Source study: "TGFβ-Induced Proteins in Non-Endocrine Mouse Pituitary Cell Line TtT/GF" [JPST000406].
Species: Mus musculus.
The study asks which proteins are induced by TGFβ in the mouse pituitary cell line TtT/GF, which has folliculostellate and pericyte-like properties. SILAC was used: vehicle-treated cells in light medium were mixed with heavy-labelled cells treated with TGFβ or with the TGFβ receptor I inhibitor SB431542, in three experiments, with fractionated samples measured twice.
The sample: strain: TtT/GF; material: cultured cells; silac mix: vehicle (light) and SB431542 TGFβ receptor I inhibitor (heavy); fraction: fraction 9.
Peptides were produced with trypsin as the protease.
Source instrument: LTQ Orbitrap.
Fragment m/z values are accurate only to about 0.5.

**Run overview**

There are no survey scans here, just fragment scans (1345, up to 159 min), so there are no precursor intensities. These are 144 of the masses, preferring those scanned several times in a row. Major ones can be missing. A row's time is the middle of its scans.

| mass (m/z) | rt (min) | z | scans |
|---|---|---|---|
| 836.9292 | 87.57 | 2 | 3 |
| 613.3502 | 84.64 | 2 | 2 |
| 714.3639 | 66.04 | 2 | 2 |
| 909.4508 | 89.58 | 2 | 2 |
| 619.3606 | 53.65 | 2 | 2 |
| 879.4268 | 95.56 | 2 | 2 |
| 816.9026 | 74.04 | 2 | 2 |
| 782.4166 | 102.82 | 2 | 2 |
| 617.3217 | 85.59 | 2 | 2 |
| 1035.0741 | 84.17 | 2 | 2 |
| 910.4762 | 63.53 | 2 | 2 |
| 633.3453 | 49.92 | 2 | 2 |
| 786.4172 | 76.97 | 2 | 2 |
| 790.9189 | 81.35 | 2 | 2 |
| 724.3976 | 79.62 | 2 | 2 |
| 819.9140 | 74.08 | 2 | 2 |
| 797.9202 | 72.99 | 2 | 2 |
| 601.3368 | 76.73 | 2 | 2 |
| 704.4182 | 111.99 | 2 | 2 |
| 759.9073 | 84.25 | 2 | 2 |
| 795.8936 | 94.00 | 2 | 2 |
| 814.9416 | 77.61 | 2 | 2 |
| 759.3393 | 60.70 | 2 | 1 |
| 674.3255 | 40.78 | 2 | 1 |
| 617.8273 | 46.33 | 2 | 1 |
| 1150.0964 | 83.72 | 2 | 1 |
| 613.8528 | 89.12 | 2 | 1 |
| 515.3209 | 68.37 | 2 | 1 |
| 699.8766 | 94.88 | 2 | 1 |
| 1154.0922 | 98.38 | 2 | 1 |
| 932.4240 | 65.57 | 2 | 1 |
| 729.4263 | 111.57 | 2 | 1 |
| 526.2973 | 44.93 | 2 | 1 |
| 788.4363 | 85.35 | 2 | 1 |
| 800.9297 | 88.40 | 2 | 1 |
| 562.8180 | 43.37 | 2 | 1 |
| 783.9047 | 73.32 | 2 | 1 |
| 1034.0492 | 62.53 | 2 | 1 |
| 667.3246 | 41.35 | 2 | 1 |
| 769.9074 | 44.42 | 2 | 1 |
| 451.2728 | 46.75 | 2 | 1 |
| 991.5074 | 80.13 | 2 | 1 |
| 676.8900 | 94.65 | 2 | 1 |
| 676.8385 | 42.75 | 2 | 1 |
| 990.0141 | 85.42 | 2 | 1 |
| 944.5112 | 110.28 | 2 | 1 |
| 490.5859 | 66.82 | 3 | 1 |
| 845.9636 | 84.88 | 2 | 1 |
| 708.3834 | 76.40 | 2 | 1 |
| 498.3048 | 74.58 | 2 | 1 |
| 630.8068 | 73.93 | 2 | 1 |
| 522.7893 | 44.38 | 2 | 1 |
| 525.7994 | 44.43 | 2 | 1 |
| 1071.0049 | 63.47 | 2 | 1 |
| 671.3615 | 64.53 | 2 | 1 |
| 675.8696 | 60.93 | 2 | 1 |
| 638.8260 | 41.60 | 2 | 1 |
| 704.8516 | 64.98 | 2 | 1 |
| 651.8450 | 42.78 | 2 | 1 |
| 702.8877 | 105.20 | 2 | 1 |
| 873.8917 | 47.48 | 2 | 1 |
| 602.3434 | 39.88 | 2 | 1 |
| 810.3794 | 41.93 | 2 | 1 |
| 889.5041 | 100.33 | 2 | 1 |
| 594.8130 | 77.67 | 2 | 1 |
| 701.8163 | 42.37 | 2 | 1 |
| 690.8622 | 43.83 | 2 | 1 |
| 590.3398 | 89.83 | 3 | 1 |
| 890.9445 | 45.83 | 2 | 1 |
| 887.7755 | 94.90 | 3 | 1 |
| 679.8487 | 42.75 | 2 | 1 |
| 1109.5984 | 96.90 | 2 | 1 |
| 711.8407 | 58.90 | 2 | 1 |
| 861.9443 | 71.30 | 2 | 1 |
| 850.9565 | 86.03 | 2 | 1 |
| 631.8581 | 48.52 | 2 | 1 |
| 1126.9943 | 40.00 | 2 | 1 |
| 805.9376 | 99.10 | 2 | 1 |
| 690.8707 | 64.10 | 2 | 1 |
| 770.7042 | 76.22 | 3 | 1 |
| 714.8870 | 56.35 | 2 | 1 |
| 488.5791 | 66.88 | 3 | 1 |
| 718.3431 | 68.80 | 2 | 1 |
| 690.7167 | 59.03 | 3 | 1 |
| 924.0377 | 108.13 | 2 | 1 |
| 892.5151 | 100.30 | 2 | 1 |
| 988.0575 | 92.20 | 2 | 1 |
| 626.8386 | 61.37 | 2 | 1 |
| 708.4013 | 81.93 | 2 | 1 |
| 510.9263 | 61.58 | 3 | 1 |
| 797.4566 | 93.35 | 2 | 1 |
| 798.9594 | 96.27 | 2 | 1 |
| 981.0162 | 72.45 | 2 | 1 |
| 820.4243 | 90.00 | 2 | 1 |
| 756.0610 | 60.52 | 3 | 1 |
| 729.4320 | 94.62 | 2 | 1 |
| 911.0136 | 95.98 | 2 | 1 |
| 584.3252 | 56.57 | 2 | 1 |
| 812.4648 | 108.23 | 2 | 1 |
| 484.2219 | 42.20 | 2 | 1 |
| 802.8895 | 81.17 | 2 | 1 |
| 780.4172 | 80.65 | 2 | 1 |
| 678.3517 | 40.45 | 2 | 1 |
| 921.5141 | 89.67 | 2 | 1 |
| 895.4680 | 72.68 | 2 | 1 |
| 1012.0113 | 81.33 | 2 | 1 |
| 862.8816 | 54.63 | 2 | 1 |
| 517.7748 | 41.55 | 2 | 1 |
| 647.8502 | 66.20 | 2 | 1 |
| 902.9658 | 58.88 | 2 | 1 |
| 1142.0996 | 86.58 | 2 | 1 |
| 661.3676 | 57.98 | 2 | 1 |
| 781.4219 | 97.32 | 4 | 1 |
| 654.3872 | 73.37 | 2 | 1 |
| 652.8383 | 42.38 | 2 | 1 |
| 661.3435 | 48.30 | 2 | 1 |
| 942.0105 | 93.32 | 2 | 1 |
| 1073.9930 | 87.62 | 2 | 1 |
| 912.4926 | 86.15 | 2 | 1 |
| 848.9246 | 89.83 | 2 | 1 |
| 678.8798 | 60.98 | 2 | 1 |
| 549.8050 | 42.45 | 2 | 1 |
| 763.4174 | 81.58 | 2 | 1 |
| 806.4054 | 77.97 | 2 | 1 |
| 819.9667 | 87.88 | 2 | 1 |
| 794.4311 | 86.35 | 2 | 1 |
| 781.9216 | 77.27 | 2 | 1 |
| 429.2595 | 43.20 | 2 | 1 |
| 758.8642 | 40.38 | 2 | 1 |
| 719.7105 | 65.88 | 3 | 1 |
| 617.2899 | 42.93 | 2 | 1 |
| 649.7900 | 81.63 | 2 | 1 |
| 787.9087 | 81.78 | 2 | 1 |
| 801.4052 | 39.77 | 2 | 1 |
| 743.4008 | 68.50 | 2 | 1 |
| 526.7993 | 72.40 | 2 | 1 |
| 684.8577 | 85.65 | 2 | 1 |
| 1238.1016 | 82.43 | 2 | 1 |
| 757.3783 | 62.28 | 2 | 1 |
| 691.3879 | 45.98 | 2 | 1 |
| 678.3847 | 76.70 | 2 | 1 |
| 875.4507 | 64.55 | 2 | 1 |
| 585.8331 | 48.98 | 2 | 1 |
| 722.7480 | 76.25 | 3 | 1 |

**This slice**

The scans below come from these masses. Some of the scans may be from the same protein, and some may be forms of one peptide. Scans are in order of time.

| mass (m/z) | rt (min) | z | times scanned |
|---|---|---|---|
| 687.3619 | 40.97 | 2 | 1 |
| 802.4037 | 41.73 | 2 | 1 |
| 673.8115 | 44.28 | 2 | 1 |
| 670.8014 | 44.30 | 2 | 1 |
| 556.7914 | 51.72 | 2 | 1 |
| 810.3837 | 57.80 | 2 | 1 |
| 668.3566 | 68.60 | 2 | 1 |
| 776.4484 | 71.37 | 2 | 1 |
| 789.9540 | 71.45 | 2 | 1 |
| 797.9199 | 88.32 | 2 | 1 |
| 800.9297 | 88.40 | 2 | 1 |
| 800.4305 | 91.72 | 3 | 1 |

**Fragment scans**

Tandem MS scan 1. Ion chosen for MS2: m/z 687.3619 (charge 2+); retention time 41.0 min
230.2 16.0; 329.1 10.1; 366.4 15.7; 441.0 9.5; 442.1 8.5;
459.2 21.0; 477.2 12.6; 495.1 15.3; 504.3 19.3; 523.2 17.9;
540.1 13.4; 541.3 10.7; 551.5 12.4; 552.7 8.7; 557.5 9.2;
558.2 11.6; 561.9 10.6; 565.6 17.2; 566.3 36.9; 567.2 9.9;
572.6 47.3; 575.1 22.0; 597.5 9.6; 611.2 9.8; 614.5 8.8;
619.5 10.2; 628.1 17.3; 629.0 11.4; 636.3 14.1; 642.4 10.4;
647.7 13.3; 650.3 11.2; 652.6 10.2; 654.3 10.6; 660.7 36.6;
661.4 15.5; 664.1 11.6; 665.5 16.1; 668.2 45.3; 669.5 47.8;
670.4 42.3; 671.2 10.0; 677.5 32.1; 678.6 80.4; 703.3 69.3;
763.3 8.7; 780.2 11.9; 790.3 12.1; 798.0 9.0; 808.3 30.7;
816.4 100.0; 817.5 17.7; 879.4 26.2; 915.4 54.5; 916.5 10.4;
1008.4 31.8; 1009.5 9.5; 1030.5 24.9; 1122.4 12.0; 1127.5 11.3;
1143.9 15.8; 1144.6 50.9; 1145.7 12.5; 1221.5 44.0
Annotation:
  566.3 y5
  703.3 y6 +H
  816.4 y7 +L
  915.4 y8 +V
  1030.5 y9 +D
  1144.6 y10 +N
  572.6 y10++
  459.2 b4
  558.2 b5 +V
  808.3 b7 +LH
  879.4 b8 +A
  1008.4 b9 +E
  1122.4 b10 +N
  561.9 b10++
  1221.5 b11 +V
  477.2 y4-H2O
  1127.5 y10-NH3
  441.0 b4-H2O
  540.1 b5-H2O
  654.3 b6-NH3
  790.3 b7-H2O
  678.6 p-H2O++
  567.2 y5 iso1
  817.5 y7 iso1
  916.5 y8 iso1
  1009.5 b9 iso1
  1145.7 y10 iso1
Proposed peptide: TQNDVLHAENVK(+6)
Estimated confidence: 0.99
Also possible: -

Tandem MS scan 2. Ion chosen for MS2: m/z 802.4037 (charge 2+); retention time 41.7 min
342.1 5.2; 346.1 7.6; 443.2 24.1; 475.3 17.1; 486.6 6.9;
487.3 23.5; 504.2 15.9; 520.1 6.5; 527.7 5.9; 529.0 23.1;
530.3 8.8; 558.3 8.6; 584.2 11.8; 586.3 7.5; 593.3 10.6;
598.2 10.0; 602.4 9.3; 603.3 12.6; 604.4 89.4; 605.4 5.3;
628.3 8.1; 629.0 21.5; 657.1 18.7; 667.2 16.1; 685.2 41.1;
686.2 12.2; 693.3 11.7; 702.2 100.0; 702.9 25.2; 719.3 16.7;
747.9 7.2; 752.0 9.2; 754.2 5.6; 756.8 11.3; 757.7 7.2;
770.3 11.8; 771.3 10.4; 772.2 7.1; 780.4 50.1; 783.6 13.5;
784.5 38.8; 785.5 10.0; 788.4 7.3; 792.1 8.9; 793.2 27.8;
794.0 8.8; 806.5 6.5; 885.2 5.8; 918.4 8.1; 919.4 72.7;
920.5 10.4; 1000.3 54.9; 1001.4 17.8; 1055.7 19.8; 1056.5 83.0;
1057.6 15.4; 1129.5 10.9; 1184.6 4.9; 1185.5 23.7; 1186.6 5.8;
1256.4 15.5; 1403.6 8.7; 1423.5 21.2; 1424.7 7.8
Annotation:
  475.3 y3 +C(cam)K(+6)R(+6)
  604.4 y4 +E
  719.3 y5 +D
  806.5 y6 +S
  919.4 y7 +I
  1056.5 y8 +H
  529.0 y8++
  1185.5 y9 +E
  593.3 y9++
  1256.4 y10 +A
  629.0 y10++
  1403.6 y11 +F
  702.2 y11++
  752.0 y12++ +V
  685.2 b6
  885.2 b8 +IS
  443.2 b8++
  1000.3 b9 +D
  1129.5 b10 +E
  1423.5 b12 +C(cam)K(+6)
  586.3 y4-H2O
  788.4 y6-H2O
  530.3 b5-H2O
  667.2 b6-H2O
  780.4 b7-H2O
  793.2 p-H2O++
  605.4 y4 iso1
  686.2 b6 iso1
  920.5 y7 iso1
  1001.4 b9 iso1
  1057.6 y8 iso1
  1186.6 y9 iso1
  1424.7 b12 iso1
Proposed peptide: TVFAEHISDEC(cam)K(+6)R(+6)
Estimated confidence: 0.99
Also possible: -

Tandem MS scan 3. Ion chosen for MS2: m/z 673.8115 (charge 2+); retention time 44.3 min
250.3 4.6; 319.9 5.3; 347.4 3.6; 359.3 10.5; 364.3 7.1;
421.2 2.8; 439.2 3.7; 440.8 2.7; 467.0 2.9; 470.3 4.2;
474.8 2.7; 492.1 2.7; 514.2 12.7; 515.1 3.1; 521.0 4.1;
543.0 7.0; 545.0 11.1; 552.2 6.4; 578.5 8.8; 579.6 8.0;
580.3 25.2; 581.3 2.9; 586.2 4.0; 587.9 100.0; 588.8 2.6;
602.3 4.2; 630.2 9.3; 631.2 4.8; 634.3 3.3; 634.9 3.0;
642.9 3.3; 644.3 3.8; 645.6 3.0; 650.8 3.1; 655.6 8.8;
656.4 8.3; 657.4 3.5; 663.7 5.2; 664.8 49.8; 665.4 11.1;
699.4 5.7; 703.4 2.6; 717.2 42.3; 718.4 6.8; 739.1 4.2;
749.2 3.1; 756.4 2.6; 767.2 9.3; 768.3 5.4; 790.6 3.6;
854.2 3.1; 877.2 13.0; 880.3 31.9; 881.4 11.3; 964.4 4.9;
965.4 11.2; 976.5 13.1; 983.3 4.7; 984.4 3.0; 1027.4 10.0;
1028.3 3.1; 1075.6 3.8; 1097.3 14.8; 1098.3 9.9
Annotation:
  580.3 y5
  717.2 y6 +H
  359.3 y6++
  880.3 y7 +Y
  1027.4 y8 +F
  514.2 y8++
  587.9 y9++ +F
  630.2 b5
  767.2 b6 +H
  854.2 b7 +S
  983.3 b8 +E
  1097.3 b9 +N
  749.2 b6-H2O
  664.8 p-H2O++
  581.3 y5 iso1
  631.2 b5 iso1
  718.4 y6 iso1
  768.3 b6 iso1
  881.4 y7 iso1
  984.4 b8 iso1
  1028.3 y8 iso1
  1098.3 b9 iso1
Proposed peptide: GDFFYHSENPK(+6)
Estimated confidence: 0.99
Also possible: -

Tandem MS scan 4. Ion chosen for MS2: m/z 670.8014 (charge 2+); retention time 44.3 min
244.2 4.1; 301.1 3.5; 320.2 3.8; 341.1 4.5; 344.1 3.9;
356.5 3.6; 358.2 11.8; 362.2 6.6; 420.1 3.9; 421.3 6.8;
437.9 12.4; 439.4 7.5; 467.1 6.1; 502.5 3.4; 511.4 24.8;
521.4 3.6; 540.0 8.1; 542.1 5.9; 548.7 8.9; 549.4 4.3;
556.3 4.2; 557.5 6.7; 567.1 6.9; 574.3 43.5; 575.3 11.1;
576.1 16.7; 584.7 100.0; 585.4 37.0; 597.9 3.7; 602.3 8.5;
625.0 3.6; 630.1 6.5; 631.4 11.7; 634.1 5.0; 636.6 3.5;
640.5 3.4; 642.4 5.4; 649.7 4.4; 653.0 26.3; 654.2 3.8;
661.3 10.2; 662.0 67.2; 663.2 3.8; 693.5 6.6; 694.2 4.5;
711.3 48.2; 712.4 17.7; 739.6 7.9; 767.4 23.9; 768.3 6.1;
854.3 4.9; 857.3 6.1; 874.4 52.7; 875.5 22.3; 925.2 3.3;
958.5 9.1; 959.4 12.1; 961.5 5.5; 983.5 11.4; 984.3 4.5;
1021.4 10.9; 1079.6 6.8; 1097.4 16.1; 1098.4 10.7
Relative to scan 3, this peptide measures about 6.02 Da lighter. The peaks in common include scan 3's b5, b6, b7, b8 and b9. Shifted by that mass, divided by the ion's charge: that scan's y5 to 574.3, y6 to 711.3, y7 to 874.4, y8 to 1021.4, y8++ to 511.4.
Annotation:
  244.2 y2 +PK
  358.2 y3 +N
  574.3 y5 +SE
  711.3 y6 +H
  874.4 y7 +Y
  437.9 y7++
  1021.4 y8 +F
  511.4 y8++
  584.7 y9++ +F
  642.4 y10++ +D
  320.2 b3 +GDF
  467.1 b4 +F
  630.1 b5 +Y
  767.4 b6 +H
  854.3 b7 +S
  983.5 b8 +E
  1097.4 b9 +N
  341.1 y3-NH3
  556.3 y5-H2O
  693.5 y6-H2O
  602.3 a5
  662.0 p-H2O++
  575.3 y5 iso1
  712.4 y6 iso1
  768.3 b6 iso1
  875.5 y7 iso1
  984.3 b8 iso1
  1098.4 b9 iso1
Proposed peptide: GDFFYHSENPK
Estimated confidence: 0.99
Also possible: -

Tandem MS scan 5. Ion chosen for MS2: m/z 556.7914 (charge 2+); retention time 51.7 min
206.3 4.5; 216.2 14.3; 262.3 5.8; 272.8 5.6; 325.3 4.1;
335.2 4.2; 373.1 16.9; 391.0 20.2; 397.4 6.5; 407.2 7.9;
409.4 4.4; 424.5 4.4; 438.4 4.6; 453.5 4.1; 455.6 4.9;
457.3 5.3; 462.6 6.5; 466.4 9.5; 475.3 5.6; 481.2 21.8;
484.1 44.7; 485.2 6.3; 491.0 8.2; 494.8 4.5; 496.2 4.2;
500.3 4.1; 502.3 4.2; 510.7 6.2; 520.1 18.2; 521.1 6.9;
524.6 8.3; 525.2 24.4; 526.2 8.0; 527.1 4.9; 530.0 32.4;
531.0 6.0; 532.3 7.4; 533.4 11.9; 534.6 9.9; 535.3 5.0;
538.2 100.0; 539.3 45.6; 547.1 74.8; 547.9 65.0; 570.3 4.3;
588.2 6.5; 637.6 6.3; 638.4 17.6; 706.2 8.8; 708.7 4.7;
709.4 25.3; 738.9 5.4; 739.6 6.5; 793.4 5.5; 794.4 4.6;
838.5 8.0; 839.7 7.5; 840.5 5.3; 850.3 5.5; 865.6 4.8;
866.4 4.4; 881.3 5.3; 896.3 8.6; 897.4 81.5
Annotation:
  325.3 y3 +GDK(+6)
  438.4 y4 +L
  525.2 y5 +S
  638.4 y6 +L
  709.4 y7 +A
  897.4 y9 +GM
  216.2 b2 +SQ
  475.3 b5 +GMA
  588.2 b6 +L
  457.3 b5-H2O
  570.3 b6-H2O
  526.2 y5 iso1
Proposed peptide: SQGMALSLGDK(+6)
Estimated confidence: 0.99
Also possible: -

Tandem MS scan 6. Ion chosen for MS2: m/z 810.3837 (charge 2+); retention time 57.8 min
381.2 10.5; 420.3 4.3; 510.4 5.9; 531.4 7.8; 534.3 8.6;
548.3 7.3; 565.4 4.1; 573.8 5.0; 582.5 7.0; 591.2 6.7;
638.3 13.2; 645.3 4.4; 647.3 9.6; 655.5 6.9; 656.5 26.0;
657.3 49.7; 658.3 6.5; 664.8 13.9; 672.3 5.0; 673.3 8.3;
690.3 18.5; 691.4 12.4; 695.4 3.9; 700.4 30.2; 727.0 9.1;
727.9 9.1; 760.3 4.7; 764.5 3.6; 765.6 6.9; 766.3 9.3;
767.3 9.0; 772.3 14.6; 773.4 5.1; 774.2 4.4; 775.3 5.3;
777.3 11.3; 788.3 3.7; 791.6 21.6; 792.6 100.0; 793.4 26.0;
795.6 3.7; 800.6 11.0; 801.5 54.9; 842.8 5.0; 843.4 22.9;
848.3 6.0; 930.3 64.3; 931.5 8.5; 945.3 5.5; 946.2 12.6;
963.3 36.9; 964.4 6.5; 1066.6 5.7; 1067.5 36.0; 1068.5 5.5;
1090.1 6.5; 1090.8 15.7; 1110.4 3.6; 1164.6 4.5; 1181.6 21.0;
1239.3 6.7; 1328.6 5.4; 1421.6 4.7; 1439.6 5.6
Annotation:
  381.2 y3 +TVR(+6)
  510.4 y4 +E
  657.3 y5 +F
  772.3 y6 +D
  843.4 y7 +A
  930.3 y8 +S
  1067.5 y9 +H
  534.3 y9++
  1181.6 y10 +N
  591.2 y10++
  1328.6 y11 +F
  664.8 y11++
  700.4 y12++ +A
  690.3 b6
  777.3 b7 +S
  848.3 b8 +A
  963.3 b9 +D
  1110.4 b10 +F
  1239.3 b11 +E
  1439.6 b13 +TV
  1164.6 y10-NH3
  672.3 b6-H2O
  673.3 b6-NH3
  760.3 b7-NH3
  945.3 b9-H2O
  1421.6 b13-H2O
  801.5 p-H2O++
  658.3 y5 iso1
  773.4 y6 iso1
  931.5 y8 iso1
  964.4 b9 iso1
  1068.5 y9 iso1
Proposed peptide: GYAFNHSADFETVR(+6)
Estimated confidence: 0.99
Also possible: -

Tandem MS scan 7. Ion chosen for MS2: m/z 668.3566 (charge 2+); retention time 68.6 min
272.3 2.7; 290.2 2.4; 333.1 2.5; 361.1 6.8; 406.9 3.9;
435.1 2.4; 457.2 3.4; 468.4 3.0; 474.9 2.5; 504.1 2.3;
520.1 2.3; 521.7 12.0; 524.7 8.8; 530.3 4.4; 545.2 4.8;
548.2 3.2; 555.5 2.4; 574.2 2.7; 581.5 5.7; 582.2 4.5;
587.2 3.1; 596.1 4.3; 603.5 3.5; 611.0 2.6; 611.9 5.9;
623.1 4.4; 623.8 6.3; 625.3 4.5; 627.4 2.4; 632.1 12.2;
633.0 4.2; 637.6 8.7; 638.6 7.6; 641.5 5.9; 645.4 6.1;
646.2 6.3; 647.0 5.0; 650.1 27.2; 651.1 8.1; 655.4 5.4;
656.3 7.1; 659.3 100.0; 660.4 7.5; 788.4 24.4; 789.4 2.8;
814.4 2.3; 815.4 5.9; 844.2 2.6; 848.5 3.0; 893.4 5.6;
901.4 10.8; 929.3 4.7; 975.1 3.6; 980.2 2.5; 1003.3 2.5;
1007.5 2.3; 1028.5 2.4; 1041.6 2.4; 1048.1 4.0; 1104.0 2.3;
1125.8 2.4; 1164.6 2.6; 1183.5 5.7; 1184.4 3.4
Annotation:
  290.2 y2 +HK(+6)
  361.1 y3 +A
  545.2 y5 +AL
  788.4 y7 +DQ
  901.4 y8 +I
  524.7 y9++ +F
  582.2 y10++ +D
  435.1 b4
  548.2 b5 +I
  1183.5 b11
  457.2 y4-NH3
  655.4 y6-H2O
  656.3 y6-NH3
  1028.5 b10-H2O
  520.1 a5
  659.3 p-H2O++
  789.4 y7 iso1
  1184.4 b11 iso1
Proposed peptide: ATDFIDQALAHK(+6)
Estimated confidence: 0.99
Also possible: -

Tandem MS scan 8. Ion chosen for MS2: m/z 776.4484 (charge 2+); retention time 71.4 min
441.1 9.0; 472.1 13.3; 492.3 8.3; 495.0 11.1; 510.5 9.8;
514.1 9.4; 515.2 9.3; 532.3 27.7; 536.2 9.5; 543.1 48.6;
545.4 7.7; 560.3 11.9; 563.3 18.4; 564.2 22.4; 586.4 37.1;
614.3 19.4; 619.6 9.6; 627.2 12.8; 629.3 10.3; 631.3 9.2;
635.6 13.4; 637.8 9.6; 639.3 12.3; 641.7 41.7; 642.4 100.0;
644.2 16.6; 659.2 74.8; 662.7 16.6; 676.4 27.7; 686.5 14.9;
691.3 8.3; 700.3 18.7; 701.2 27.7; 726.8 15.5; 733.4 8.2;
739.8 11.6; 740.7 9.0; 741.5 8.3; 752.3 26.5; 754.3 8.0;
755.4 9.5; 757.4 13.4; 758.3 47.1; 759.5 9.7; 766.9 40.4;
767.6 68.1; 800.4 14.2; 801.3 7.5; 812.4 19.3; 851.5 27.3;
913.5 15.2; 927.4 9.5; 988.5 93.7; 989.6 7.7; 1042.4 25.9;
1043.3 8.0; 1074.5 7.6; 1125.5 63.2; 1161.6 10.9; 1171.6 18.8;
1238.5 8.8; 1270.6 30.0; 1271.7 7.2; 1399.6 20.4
Annotation:
  639.3 y5
  752.3 y6 +L
  851.5 y7 +V
  988.5 y8 +H
  1125.5 y9 +H
  563.3 y9++
  1238.5 y10 +L
  676.4 y11++ +L
  726.8 y12++ +T
  564.2 b5
  701.2 b6 +H
  800.4 b7 +V
  913.5 b8 +L
  1042.4 b9 +E
  1171.6 b10 +E
  586.4 b10++
  1270.6 b11 +V
  1399.6 b12 +E
  536.2 a5
  767.6 p-H2O++
  801.3 b7 iso1
  989.6 y8 iso1
  1043.3 b9 iso1
  1271.7 b11 iso1
Proposed peptide: VTLLHHVLEEVEK(+6)
Estimated confidence: 0.99
Also possible: -

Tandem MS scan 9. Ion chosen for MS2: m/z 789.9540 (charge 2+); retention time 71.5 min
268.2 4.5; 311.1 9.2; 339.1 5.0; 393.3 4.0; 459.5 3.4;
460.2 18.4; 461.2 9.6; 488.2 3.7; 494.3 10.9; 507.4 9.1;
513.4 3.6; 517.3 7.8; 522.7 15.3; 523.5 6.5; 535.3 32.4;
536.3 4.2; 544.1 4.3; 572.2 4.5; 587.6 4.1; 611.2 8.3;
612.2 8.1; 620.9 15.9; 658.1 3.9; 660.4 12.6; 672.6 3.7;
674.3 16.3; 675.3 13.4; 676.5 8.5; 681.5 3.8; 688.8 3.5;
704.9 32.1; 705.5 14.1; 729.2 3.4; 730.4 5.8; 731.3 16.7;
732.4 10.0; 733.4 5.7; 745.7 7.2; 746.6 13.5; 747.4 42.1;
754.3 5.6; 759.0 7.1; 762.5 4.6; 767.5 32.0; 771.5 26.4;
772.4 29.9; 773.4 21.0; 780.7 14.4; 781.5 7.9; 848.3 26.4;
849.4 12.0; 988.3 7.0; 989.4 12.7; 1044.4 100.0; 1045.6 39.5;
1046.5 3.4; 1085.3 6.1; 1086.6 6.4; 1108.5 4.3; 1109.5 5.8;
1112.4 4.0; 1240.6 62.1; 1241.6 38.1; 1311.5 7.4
Annotation:
  494.3 y4
  848.3 y8
  1044.4 y10 +PV
  522.7 y10++
  572.2 y11++ +V
  1240.6 y12 +P
  620.9 y12++
  704.9 y14++ +PA
  339.1 b4
  535.3 b6 +PV
  731.3 b8 +PV
  517.3 b6-H2O
  311.1 a4
  507.4 a6
  780.7 p-H2O++
  536.3 b6 iso1
  732.4 b8 iso1
  849.4 y8 iso1
  1045.6 y10 iso1
  1241.6 y12 iso1
Proposed peptide: LGPAPVPVGPLSPESR(+6)
Estimated confidence: 0.99
Also possible: -

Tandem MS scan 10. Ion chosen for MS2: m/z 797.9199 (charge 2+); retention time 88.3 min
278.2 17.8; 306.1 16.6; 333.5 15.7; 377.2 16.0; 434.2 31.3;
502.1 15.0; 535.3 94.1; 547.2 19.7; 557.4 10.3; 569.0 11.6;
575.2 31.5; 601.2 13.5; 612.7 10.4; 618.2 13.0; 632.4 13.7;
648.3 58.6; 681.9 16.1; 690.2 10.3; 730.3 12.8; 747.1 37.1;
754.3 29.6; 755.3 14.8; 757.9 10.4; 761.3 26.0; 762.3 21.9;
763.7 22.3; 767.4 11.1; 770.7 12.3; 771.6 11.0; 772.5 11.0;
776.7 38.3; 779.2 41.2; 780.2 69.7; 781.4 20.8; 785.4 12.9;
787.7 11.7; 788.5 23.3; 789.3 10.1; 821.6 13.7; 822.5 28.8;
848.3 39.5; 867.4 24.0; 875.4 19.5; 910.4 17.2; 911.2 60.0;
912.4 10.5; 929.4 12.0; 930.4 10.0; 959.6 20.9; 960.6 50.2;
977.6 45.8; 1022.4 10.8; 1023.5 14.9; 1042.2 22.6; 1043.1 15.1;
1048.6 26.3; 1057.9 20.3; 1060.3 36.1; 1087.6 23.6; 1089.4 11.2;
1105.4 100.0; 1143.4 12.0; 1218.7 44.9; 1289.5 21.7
Annotation:
  306.1 y2 +MR
  434.2 y3 +Q
  535.3 y4 +T
  648.3 y5 +L
  977.6 y8 +ETV
  1048.6 y9 +A
  1105.4 y10 +G
  1218.7 y11 +L
  278.2 b2 +YN
  377.2 b3 +V
  547.2 b5 +LG
  618.2 b6 +A
  1060.3 b10
  1289.5 b12 +TQ
  1087.6 y10-H2O
  601.2 b6-NH3
  929.4 b9-H2O
  1143.4 b11-H2O
  730.3 b7-NH3 or y6-NH3
  747.1 y6 or b7
  848.3 y7 or b8
Proposed peptide: YNVLGAETVLTQMR
Estimated confidence: 0.99
Also possible: -

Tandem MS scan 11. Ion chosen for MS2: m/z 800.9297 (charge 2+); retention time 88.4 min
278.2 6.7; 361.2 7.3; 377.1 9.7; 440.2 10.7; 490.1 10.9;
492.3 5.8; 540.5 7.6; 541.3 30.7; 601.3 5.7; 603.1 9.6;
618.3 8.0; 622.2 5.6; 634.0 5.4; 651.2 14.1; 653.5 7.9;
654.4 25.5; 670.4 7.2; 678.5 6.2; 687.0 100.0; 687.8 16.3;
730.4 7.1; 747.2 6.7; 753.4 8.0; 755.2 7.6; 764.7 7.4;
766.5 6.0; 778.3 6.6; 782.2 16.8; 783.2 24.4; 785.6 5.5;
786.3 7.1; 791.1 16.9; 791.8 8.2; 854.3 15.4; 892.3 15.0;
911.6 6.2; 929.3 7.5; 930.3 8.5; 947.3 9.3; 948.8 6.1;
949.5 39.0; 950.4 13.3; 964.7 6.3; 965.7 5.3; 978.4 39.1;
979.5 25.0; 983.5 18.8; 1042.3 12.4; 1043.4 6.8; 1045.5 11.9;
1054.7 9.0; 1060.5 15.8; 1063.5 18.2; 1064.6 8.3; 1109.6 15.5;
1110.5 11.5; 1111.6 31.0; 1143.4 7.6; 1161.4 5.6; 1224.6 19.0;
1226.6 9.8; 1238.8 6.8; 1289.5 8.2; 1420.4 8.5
Against scan 10, the neutral mass is about 6.02 Da heavier. Shared peaks include scan 10's b2, b3, b6 and b10. Moved by the same mass: that scan's y3 to 440.2, y4 to 541.3, y5 to 654.4, y8 to 983.5, y9 to 1054.7.
Annotation:
  440.2 y3 +QMR(+6)
  541.3 y4 +T
  654.4 y5 +L
  753.4 y6 +V
  854.3 y7 +T
  983.5 y8 +E
  492.3 y8++
  1054.7 y9 +A
  1111.6 y10 +G
  1224.6 y11 +L
  278.2 b2 +YN
  377.1 b3 +V
  618.3 b6 +LGA
  747.2 b7 +E
  1060.5 b10 +TVL
  653.5 y12-H2O++
  601.3 b6-NH3
  730.4 b7-NH3
Proposed peptide: YNVLGAETVLTQMR(+6)
Estimated confidence: 0.99
Also possible: -

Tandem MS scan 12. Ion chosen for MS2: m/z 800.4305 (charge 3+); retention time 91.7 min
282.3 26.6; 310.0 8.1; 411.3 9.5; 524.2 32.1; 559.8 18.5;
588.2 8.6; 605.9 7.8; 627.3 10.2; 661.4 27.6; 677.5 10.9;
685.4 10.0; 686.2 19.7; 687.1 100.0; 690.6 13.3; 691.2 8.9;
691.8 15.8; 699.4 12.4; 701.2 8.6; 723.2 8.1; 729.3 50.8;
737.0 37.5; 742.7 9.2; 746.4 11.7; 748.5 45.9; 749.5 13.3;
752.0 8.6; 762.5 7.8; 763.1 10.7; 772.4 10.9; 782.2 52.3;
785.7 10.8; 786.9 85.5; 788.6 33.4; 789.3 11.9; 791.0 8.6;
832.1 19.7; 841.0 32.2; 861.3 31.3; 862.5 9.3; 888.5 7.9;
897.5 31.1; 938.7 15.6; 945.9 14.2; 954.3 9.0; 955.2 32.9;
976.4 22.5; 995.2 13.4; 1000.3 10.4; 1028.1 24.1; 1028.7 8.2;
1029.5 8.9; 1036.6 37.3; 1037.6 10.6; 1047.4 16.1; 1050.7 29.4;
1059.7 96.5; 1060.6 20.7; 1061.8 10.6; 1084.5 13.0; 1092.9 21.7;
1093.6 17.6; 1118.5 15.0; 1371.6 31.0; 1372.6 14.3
Annotation:
  282.3 y2 +TR(+6)
  411.3 y3 +E
  524.2 y4 +I
  661.4 y5 +H
  748.5 y6 +S
  861.3 y7 +L
  976.4 y8 +D
  1047.4 y9 +A
  1118.5 y10 +A
  559.8 y10++
  1371.6 y13 +PGV
  686.2 y13++
  737.0 y14++ +T
  841.0 y16++ +AH
  897.5 y17++ +I
  955.2 y18++ +D
  1036.6 y19++ +Y
  1092.9 y20++ +L
  729.3 y20+++
  938.7 b18++
  995.2 b19++ +I
  1059.7 b20++ +E
  1029.5 y9-H2O
  888.5 y17-H2O++
  310.0 b3-H2O
  588.2 b5-H2O
  701.2 b6-H2O
  772.4 b7-H2O
  1050.7 b20-H2O++
  762.5 a7
  749.5 y6 iso1
  862.5 y7 iso1
  1372.6 y13 iso1
Proposed peptide: LTLYDIAHTPGVAADLSHIETR(+6)
Estimated confidence: 0.99
Also possible: -

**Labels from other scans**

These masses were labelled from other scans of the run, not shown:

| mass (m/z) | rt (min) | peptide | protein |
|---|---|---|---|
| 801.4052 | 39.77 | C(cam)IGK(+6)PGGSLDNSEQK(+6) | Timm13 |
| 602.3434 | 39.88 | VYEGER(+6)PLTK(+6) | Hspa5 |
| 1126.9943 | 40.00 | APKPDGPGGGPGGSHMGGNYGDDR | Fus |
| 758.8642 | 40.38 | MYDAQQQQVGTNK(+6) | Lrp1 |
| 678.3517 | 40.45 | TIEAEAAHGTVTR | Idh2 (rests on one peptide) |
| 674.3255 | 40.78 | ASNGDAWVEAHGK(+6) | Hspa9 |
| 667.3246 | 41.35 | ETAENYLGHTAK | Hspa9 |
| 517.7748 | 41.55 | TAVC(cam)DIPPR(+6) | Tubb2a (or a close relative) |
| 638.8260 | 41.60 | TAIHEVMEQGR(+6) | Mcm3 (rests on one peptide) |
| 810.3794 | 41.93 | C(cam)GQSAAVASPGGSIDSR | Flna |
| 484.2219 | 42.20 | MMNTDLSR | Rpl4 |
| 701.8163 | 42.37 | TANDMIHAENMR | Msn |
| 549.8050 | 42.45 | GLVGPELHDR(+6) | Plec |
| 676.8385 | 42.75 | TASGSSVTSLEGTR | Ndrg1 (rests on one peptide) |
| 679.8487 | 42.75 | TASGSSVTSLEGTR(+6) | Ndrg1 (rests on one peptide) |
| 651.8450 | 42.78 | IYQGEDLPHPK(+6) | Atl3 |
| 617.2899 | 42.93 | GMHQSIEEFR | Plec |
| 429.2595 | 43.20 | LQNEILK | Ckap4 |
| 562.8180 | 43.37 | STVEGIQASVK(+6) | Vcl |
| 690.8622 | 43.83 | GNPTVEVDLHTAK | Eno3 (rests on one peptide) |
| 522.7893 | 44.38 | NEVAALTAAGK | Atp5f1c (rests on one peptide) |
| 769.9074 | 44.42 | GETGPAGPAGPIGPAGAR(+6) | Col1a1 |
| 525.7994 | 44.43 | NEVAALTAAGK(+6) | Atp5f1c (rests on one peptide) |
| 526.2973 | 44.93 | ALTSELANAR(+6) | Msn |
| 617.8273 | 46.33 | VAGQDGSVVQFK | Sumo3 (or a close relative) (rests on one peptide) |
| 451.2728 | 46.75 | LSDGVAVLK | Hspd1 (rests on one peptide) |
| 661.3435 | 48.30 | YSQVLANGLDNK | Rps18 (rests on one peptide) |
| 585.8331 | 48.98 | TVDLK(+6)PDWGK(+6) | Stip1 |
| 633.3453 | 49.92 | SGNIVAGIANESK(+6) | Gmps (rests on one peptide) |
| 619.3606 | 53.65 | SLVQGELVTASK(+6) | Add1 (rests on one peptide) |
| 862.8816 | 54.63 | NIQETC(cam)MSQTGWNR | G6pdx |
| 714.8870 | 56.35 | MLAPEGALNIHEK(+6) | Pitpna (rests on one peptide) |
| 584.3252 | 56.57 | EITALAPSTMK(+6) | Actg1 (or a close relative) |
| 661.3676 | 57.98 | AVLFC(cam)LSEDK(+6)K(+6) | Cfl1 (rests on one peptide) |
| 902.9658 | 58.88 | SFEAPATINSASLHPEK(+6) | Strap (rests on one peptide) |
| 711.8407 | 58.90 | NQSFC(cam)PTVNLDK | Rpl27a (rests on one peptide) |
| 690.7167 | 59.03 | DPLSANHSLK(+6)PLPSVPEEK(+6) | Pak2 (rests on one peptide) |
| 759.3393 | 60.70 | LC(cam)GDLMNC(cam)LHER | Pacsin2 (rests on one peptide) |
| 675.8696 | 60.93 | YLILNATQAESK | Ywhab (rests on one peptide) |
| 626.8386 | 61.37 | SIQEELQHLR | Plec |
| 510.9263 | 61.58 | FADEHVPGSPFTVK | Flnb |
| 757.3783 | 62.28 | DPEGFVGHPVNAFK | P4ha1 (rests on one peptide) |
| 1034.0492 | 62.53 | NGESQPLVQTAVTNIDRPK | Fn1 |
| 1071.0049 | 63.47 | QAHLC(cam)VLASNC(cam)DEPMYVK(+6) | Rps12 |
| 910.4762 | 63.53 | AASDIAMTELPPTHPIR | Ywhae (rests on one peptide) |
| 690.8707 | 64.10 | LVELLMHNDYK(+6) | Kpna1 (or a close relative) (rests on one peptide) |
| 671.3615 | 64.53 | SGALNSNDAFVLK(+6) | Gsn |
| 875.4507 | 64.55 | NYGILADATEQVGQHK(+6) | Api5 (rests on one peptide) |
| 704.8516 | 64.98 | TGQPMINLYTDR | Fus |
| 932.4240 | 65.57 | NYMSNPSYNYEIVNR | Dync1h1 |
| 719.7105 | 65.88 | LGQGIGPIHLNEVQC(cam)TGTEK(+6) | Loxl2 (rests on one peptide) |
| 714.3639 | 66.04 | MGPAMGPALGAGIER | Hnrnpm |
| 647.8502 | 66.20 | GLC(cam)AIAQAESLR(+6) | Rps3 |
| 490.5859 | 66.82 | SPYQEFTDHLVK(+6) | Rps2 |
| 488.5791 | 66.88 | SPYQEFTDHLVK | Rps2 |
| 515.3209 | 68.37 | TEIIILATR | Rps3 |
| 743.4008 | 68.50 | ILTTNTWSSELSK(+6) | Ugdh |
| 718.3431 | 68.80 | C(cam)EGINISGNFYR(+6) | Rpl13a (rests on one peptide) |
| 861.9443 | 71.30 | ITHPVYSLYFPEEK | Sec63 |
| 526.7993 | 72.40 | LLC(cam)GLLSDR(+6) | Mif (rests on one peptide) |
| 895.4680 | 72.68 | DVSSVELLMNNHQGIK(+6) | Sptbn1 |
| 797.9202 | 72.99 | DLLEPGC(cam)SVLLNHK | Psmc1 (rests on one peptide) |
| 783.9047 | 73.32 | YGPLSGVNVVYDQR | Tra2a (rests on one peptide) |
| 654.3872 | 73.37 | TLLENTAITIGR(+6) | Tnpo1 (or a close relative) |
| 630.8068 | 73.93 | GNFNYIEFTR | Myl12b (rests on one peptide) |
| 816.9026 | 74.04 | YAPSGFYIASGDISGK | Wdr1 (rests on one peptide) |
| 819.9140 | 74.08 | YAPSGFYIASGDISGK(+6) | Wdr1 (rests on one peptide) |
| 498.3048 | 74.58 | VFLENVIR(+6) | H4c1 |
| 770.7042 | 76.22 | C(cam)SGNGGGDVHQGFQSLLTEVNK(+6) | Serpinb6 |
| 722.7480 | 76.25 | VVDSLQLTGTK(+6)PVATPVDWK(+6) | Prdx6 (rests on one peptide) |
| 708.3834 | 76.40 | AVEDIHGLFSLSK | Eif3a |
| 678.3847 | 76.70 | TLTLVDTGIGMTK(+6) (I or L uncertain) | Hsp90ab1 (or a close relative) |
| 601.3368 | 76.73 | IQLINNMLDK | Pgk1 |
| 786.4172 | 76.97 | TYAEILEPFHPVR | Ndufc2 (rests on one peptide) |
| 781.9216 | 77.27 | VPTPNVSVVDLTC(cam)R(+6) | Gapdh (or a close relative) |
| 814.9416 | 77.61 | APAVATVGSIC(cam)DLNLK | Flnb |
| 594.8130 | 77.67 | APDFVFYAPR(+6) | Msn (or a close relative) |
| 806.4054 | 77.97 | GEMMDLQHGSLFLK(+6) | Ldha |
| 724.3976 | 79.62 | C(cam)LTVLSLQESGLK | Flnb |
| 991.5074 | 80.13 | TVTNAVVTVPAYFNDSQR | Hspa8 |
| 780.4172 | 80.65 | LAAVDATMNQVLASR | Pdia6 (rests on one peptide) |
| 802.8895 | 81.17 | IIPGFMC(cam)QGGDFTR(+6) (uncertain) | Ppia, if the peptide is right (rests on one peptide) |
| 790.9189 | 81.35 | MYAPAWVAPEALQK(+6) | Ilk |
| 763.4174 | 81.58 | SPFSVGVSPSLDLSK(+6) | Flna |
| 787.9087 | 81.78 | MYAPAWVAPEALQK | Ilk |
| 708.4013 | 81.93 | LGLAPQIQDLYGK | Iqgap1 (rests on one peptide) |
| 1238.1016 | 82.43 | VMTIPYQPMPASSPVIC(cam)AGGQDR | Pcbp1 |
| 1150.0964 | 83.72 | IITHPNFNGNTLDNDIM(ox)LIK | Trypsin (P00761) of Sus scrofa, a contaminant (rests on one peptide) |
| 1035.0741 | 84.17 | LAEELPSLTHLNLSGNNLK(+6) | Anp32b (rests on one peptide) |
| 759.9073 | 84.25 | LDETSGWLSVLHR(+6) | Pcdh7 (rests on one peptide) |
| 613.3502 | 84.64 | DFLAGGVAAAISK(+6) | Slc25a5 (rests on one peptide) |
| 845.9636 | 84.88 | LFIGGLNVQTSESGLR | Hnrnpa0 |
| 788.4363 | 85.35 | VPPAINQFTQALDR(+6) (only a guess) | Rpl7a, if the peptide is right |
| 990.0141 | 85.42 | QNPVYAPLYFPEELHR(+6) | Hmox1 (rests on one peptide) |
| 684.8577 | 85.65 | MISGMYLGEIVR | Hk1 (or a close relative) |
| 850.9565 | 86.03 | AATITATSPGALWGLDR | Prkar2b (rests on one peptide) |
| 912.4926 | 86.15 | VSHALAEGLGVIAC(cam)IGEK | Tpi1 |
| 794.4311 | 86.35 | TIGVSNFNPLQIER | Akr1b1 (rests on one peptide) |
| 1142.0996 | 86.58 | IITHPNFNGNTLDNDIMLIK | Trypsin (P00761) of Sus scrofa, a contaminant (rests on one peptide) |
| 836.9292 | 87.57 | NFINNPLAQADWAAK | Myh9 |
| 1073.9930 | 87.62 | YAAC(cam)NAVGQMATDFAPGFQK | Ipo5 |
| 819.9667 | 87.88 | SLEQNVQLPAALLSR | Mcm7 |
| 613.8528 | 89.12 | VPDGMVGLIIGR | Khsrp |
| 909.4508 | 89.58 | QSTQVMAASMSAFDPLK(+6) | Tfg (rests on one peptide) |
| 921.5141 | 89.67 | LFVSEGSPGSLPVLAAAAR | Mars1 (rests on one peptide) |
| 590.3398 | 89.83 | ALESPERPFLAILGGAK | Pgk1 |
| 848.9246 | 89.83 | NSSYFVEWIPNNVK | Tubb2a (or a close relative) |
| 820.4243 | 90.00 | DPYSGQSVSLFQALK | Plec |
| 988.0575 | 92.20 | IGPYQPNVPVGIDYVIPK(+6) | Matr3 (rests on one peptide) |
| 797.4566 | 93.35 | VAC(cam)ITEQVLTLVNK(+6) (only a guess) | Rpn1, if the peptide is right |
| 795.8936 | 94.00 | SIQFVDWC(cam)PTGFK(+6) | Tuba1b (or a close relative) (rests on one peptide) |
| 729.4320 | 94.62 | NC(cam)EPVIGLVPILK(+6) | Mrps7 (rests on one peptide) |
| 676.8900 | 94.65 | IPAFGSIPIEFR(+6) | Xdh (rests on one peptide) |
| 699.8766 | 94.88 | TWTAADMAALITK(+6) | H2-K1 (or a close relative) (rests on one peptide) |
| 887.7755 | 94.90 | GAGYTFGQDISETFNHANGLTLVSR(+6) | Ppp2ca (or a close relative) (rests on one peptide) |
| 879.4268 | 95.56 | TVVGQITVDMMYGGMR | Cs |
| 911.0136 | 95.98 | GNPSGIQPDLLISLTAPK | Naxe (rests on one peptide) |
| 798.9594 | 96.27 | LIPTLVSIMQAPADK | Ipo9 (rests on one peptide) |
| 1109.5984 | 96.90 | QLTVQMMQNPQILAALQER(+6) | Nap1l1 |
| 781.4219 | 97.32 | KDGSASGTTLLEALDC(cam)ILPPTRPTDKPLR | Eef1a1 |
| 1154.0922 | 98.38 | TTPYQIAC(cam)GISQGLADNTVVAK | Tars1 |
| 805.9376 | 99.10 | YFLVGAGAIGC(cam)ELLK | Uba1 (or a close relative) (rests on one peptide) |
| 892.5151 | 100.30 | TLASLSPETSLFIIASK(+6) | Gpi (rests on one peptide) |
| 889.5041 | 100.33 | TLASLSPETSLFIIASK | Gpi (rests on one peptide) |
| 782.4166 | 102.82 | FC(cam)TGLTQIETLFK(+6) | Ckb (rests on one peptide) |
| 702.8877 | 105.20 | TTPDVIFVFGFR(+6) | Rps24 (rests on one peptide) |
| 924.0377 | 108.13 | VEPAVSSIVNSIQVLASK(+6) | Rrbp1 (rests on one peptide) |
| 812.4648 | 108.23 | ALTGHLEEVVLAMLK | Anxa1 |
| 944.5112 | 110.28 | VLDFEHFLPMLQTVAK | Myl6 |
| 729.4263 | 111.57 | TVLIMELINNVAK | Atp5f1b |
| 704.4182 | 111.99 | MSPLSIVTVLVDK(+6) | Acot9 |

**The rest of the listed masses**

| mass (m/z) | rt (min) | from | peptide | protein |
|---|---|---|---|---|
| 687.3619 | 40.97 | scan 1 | TQNDVLHAENVK(+6) | Rdx |
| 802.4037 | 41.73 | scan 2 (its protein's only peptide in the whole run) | TVFAEHISDEC(cam)K(+6)R(+6) | Rpl3 (rests on one peptide) |
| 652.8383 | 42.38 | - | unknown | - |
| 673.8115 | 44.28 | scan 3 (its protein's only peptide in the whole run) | GDFFYHSENPK(+6) | Tmem43 (rests on one peptide) |
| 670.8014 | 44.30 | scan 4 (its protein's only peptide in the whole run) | GDFFYHSENPK | Tmem43 (rests on one peptide) |
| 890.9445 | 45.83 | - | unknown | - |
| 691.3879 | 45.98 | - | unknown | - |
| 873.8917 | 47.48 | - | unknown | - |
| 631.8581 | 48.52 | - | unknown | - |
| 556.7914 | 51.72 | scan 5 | SQGMALSLGDK(+6) | Copb1 |
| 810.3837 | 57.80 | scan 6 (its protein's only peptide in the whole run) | GYAFNHSADFETVR(+6) | Actr2 (rests on one peptide) |
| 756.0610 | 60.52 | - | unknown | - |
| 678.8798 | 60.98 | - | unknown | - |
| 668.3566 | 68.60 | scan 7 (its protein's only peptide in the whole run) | ATDFIDQALAHK(+6) | Dusp3 (rests on one peptide) |
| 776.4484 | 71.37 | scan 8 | VTLLHHVLEEVEK(+6) | Inf2 |
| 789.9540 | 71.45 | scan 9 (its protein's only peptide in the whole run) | LGPAPVPVGPLSPESR(+6) | Adpgk (rests on one peptide) |
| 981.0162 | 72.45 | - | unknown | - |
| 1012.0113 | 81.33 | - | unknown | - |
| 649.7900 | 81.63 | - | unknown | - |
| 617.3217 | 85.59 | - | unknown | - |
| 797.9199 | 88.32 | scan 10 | YNVLGAETVLTQMR | Hnrnpul2 |
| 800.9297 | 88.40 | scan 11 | YNVLGAETVLTQMR(+6) | Hnrnpul2 |
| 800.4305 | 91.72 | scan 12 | LTLYDIAHTPGVAADLSHIETR(+6) | Mdh2 |
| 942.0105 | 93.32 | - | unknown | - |